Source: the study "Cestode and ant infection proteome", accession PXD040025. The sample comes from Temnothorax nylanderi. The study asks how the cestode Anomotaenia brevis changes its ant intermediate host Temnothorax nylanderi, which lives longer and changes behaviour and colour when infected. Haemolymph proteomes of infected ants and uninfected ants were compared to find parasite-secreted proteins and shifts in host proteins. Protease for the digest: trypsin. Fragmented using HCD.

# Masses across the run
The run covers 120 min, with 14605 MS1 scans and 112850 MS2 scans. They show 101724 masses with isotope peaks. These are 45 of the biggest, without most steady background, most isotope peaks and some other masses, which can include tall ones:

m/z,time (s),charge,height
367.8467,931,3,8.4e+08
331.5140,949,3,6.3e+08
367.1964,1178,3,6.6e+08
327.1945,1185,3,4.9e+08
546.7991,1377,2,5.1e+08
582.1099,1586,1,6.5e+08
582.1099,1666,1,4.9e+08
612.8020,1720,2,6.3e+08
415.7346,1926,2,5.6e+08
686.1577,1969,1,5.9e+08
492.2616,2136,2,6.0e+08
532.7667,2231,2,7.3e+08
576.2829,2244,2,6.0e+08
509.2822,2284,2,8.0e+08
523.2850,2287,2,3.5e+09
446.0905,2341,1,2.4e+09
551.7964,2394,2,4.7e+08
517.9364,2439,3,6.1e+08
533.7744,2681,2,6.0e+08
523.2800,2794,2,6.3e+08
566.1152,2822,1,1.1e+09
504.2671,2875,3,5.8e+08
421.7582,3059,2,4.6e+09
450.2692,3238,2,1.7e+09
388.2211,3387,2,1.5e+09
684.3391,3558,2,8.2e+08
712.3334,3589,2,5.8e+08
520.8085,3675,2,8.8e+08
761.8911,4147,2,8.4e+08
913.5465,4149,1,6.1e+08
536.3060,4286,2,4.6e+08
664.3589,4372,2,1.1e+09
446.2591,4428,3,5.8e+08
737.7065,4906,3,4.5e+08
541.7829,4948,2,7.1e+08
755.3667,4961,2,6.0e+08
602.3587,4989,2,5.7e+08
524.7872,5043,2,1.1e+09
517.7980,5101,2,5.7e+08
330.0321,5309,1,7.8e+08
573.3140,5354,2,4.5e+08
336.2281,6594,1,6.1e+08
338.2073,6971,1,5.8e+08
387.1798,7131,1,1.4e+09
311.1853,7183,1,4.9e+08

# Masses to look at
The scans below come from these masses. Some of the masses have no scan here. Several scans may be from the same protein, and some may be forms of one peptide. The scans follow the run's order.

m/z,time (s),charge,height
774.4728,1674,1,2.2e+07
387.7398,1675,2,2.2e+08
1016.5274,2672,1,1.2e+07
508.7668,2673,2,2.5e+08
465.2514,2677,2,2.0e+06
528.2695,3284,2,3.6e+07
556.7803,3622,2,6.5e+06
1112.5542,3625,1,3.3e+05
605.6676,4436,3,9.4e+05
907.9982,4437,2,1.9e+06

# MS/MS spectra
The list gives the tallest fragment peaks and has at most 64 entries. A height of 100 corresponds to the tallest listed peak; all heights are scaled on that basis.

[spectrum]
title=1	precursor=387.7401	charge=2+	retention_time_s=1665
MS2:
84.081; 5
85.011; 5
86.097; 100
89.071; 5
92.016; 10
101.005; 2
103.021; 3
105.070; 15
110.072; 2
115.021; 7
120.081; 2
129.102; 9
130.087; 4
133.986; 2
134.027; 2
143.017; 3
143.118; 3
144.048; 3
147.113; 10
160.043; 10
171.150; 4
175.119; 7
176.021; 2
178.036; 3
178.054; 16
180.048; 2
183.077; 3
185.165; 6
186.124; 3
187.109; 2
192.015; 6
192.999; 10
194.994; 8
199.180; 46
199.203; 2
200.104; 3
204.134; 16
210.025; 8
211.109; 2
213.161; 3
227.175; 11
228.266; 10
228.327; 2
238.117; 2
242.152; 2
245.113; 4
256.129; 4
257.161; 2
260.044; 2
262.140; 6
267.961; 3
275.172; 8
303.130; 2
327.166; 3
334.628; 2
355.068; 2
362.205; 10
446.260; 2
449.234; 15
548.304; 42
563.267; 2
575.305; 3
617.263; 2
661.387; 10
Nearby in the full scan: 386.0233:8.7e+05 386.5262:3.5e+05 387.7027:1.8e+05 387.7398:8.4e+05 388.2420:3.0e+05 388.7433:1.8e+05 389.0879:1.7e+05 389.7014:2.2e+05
Best candidate: IIVSSAGK
How sure: 99%
Alternative assignments: none
Fragment annotation: 84.081 = imm(K-17), 86.097 = imm(L/I), 129.102 = y1-18, 130.087 = y1-17, 147.113 = y1, 185.165 = internal IV-28, 186.124 = y2-18, 187.109 = y2-17, 199.180 = a2, 204.134 = y2, 213.161 = internal IV, 227.175 = b2, 257.161 = y3-18, 275.172 = y3, 303.130 = internal SSAG, 362.205 = y4, 449.234 = y5, 548.304 = y6, 661.387 = y7

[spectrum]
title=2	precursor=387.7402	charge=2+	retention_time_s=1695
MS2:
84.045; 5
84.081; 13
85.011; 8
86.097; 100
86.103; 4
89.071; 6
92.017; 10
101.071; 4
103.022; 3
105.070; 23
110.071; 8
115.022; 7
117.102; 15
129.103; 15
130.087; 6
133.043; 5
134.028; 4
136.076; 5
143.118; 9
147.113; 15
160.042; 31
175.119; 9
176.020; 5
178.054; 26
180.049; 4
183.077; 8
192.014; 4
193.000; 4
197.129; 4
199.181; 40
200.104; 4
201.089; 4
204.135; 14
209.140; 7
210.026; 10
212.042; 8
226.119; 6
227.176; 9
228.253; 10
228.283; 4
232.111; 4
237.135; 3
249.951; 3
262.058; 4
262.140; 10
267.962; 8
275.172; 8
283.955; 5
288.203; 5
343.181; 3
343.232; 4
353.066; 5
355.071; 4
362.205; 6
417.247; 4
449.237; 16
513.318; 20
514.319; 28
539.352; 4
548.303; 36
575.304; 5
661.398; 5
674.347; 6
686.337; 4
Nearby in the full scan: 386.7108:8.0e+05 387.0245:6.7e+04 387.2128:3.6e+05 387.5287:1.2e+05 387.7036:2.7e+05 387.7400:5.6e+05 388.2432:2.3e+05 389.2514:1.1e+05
The same precursor as scan 1. The peaks in common include scan 1's b2, y1, y2, y3, y4, y5, y6 and y7.
Best candidate: IIVSSAGK
How sure: 99%
Alternative assignments: none
Fragment annotation: 84.081 = imm(K-17), 86.097 = imm(L/I), 129.103 = y1-18, 130.087 = y1-17, 147.113 = y1, 199.181 = a2, 204.135 = y2, 227.176 = b2, 275.172 = y3, 362.205 = y4, 449.237 = y5, 548.303 = y6, 661.398 = y7

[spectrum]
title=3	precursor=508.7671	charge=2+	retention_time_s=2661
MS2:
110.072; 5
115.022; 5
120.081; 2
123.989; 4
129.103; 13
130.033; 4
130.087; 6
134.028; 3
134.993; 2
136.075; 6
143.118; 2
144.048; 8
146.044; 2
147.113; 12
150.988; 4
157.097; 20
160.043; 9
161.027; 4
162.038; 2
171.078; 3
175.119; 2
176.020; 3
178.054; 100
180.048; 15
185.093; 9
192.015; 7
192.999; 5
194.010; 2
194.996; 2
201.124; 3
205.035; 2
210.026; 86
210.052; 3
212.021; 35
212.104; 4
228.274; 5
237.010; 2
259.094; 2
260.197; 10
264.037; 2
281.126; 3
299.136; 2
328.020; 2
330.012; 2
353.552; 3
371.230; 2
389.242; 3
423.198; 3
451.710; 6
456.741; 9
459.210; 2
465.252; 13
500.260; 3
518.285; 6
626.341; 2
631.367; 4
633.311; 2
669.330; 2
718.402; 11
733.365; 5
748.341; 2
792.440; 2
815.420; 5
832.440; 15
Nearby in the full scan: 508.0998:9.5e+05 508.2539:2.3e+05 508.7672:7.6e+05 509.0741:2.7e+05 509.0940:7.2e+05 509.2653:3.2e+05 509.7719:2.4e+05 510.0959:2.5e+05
Best candidate: SPNSLEELK
How sure: 99%
Alternative assignments: none
Fragment annotation: 129.103 = y1-18, 130.087 = y1-17, 147.113 = y1, 157.097 = a2, 185.093 = b2, 260.197 = y2, 281.126 = b3-18, 299.136 = b3, 371.230 = y3-18, 389.242 = y3, 456.741 = y8-17^2, 459.210 = internal SLEE, 465.252 = y8^2, 500.260 = parent-17^2, 518.285 = y4, 631.367 = y5, 718.402 = y6, 815.420 = y7-17, 832.440 = y7

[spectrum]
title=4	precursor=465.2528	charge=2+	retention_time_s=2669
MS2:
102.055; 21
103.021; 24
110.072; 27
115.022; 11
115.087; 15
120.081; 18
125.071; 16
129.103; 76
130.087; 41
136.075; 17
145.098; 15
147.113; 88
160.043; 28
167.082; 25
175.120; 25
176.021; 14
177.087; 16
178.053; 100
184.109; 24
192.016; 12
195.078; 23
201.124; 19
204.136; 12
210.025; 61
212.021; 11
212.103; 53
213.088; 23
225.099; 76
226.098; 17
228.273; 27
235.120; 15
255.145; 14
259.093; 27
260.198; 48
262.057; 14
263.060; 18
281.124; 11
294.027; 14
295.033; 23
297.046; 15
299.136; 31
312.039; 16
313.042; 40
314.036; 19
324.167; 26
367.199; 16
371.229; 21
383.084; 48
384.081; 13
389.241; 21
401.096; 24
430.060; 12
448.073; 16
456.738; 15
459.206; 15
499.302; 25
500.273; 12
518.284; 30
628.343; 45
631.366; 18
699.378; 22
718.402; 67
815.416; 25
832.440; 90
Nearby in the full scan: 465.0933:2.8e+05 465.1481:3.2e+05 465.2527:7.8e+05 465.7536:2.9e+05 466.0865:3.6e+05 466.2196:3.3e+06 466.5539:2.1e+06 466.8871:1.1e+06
Against scan 3, the neutral mass is about 87.03 Da lighter. Shared peaks include scan 3's y1, y2, y3, y4, y5, y6 and y7. Shifted by that mass: that scan's b3 to 212.103 (b2 here).
Best candidate: PNSLEELK
How sure: 99%
Alternative assignments: none
Fragment annotation: 102.055 = imm(E), 129.103 = y1-18, 130.087 = y1-17, 147.113 = y1, 184.109 = a2, 195.078 = b2-17, 212.103 = b2, 260.198 = y2, 281.124 = b3-18, 299.136 = b3, 371.229 = y3-18, 389.241 = y3, 456.738 = parent-17^2, 500.273 = y4-18, 518.284 = y4, 631.366 = y5, 718.402 = y6, 815.416 = y7-17, 832.440 = y7

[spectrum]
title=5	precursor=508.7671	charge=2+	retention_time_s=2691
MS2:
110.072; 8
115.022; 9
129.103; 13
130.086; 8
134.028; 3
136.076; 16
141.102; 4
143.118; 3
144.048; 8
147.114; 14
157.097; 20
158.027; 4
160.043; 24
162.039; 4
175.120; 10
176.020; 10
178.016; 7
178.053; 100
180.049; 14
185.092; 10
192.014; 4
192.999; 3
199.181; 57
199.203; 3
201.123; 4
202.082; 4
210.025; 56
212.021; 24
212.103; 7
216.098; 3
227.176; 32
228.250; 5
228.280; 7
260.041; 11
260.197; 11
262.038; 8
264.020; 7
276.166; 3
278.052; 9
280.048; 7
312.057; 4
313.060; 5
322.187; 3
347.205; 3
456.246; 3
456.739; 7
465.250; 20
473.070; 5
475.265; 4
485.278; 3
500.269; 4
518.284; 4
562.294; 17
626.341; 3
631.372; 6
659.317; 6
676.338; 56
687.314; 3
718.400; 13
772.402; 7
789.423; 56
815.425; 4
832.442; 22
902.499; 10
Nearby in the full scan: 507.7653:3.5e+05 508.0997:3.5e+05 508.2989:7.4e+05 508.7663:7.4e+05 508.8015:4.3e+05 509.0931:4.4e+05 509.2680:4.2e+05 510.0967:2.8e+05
The same precursor as scan 3. Shared peaks include that scan's b2, y1, y2, y4, y5, y6, y7 and y8^2.
Best candidate: SPNSLEELK
How sure: 99%
Alternative assignments: none
Fragment annotation: 129.103 = y1-18, 130.086 = y1-17, 147.114 = y1, 157.097 = a2, 185.092 = b2, 260.197 = y2, 456.246 = y8-18^2, 456.739 = y8-17^2, 465.250 = y8^2, 500.269 = y4-18, 518.284 = y4, 631.372 = y5, 718.400 = y6, 815.425 = y7-17, 832.442 = y7
Likely co-fragmented peptide: LLINSQATR/2 at m/z 508.30, with 175.120 = y1, 227.176 = b2, 276.166 = y2, 347.205 = y3, 475.265 = y4, 562.294 = y5, 676.338 = y6, 789.423 = y7

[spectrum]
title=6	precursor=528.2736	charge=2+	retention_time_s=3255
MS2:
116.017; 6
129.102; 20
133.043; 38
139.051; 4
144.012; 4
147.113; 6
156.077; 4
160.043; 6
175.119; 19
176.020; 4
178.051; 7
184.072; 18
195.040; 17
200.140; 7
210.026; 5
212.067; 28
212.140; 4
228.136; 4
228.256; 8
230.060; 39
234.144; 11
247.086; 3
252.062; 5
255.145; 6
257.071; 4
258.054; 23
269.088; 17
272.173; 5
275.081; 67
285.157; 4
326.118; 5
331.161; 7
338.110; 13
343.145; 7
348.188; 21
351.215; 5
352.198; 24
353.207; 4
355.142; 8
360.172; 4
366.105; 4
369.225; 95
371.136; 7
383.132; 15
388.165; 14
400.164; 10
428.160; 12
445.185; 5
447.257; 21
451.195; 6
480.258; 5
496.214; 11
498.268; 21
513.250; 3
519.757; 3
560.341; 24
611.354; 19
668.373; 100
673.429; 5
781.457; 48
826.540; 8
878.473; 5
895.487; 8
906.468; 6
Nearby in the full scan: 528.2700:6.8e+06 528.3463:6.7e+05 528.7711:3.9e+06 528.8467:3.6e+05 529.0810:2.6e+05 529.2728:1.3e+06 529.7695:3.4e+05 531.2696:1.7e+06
Best candidate: C[Carbamidomethyl]NLGLEPPR
How sure: 90%
Alternative assignments: none
Fragment annotation: 133.043 = a1, 175.119 = y1, 200.140 = internal NL-28, 228.136 = internal NL, 247.086 = a2, 255.145 = y2-17, 257.071 = b2-18, 258.054 = b2-17, 272.173 = y2, 275.081 = b2, 285.157 = internal NLG, 351.215 = y3-18, 352.198 = y3-17, 360.172 = a3, 369.225 = y3, 371.136 = b3-17, 388.165 = b3, 428.160 = b4-17, 445.185 = b4, 480.258 = y4-18, 498.268 = y4, 519.757 = parent-17^2, 611.354 = y5, 668.373 = y6, 781.457 = y7, 878.473 = y8-17

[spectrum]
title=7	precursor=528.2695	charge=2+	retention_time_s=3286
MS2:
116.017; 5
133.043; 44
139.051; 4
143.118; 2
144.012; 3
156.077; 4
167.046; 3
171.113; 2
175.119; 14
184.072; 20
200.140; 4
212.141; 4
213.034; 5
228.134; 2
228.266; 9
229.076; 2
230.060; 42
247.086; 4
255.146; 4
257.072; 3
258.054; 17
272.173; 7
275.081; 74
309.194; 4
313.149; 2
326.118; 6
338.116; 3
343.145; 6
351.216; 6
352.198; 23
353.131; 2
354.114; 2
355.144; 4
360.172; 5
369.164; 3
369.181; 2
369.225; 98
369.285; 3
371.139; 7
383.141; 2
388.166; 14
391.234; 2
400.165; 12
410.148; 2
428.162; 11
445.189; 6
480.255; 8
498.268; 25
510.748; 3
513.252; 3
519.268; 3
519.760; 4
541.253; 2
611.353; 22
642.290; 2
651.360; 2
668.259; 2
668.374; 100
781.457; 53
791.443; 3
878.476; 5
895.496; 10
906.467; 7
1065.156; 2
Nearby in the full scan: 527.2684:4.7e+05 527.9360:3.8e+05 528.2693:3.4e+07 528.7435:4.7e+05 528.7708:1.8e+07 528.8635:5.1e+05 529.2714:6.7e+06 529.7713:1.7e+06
Same precursor as scan 6. The peaks in common include scan 6's b4, y1, y2, y3, y4, y5, y6 and y7.
Best candidate: C[Carbamidomethyl]NLGLEPPR
How sure: 99%
Alternative assignments: none
Fragment annotation: 133.043 = a1, 143.118 = internal LG-28, 171.113 = internal LG, 175.119 = y1, 200.140 = internal NL-28, 228.134 = internal NL, 247.086 = a2, 255.146 = y2-17, 257.072 = b2-18, 258.054 = b2-17, 272.173 = y2, 275.081 = b2, 351.216 = y3-18, 352.198 = y3-17, 360.172 = a3, 369.225 = y3, 371.139 = b3-17, 388.166 = b3, 391.234 = y7^2, 428.162 = b4-17, 445.189 = b4, 480.255 = y4-18, 498.268 = y4, 519.268 = parent-18^2, 519.760 = parent-17^2, 611.353 = y5, 668.374 = y6, 781.457 = y7, 878.476 = y8-17, 895.496 = y8

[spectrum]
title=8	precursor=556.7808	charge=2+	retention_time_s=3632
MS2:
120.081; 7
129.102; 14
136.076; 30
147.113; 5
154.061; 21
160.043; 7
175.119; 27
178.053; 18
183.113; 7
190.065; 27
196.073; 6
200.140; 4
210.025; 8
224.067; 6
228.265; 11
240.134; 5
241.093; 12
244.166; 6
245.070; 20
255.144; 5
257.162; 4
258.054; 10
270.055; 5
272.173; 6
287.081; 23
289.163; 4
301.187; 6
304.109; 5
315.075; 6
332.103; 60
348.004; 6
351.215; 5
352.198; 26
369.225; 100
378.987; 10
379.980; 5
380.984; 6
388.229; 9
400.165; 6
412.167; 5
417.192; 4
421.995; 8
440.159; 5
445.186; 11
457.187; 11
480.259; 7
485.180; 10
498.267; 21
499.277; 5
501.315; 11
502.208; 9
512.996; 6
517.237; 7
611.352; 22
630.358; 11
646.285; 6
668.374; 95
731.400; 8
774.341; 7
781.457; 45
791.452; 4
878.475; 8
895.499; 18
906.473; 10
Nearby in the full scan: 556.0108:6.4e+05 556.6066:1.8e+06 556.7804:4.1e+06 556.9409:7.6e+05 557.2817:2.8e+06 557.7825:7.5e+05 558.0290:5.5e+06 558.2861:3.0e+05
Compared with scan 6, the neutral mass is about 57.01 Da heavier. Shared peaks include scan 6's y1, y2, y3, y4, y5, y6 and y7. Moved by the same mass: that scan's b2 to 332.103, b3 to 445.186, b4 to 502.208.
Best candidate: [Carbamidomethyl]-C[Carbamidomethyl]NLGLEPPR
How sure: 90%
Alternative assignments: none
Fragment annotation: 175.119 = y1, 190.065 = a1, 255.144 = y2-17, 272.173 = y2, 304.109 = a2, 315.075 = b2-17, 332.103 = b2, 351.215 = y3-18, 352.198 = y3-17, 369.225 = y3, 417.192 = a3, 445.186 = b3, 480.259 = y4-18, 485.180 = b4-17, 498.267 = y4, 502.208 = b4, 611.352 = y5, 668.374 = y6, 781.457 = y7, 878.475 = y8-17, 895.499 = y8

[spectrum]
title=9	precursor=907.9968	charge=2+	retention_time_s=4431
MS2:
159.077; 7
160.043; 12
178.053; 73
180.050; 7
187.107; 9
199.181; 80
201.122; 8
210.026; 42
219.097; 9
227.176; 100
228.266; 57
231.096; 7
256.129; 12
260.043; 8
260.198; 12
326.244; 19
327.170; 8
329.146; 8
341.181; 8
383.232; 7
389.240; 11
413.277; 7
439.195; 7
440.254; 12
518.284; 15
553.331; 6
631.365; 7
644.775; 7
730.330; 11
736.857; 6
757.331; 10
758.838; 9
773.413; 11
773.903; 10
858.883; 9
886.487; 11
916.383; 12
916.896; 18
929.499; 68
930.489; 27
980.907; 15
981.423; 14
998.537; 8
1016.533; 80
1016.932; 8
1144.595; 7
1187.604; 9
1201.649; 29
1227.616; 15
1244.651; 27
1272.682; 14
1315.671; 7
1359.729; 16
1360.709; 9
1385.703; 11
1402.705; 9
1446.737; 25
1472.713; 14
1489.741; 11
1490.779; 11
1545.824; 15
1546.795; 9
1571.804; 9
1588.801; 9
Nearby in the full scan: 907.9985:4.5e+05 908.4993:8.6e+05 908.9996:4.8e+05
Against scan 3, this peptide measures about 798.46 Da heavier. Recurring here: that scan's y2, y3, y4 and y5.
Best candidate: IIVSSAGK[Carbamyl]SPNSLEELK
How sure: 90%
Alternative assignments: none
Fragment annotation: 159.077 = internal SA, 187.107 = internal VS, 199.181 = a2, 201.122 = internal SL, 227.176 = b2, 260.198 = y2, 326.244 = b3, 389.240 = y3, 413.277 = b4, 518.284 = y4, 553.331 = b6-18, 631.365 = y5, 736.857 = y14-17^2, 886.487 = b9, 929.499 = y8, 1016.533 = y9, 1187.604 = y10, 1227.616 = y11-17, 1244.651 = y11, 1315.671 = y12, 1385.703 = y13-17, 1402.705 = y13, 1472.713 = y14-17, 1489.741 = y14, 1571.804 = y15-17, 1588.801 = y15

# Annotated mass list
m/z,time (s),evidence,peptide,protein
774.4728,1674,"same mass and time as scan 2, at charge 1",IIVSSAGK,Transferrin (A0A4S2KKH7)
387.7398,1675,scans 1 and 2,IIVSSAGK,Transferrin (A0A4S2KKH7)
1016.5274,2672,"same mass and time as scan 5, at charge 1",SPNSLEELK,Transferrin (A0A4S2KKH7)
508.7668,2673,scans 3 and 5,SPNSLEELK,Transferrin (A0A4S2KKH7)
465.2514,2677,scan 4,PNSLEELK,Transferrin (A0A4S2KKH7)
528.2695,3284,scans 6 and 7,C[Carbamidomethyl]NLGLEPPR,Transferrin (A0A4S2KKH7)
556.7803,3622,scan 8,[Carbamidomethyl]-C[Carbamidomethyl]NLGLEPPR,Transferrin (A0A4S2KKH7)
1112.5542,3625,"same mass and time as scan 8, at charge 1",[Carbamidomethyl]-C[Carbamidomethyl]NLGLEPPR,Transferrin (A0A4S2KKH7)
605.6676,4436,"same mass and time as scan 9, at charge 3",IIVSSAGK[Carbamyl]SPNSLEELK,Transferrin (A0A4S2KKH7)
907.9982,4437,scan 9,IIVSSAGK[Carbamyl]SPNSLEELK,Transferrin (A0A4S2KKH7)

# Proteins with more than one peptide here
- Scans 1, 2, 3, 4, 5, 6, 7, 8 and 9: 5 peptides of Transferrin (DBV15_00836, A0A4S2KKH7, Temnothorax longispinosus). These scans cover residues 625-650 of its 711 residues.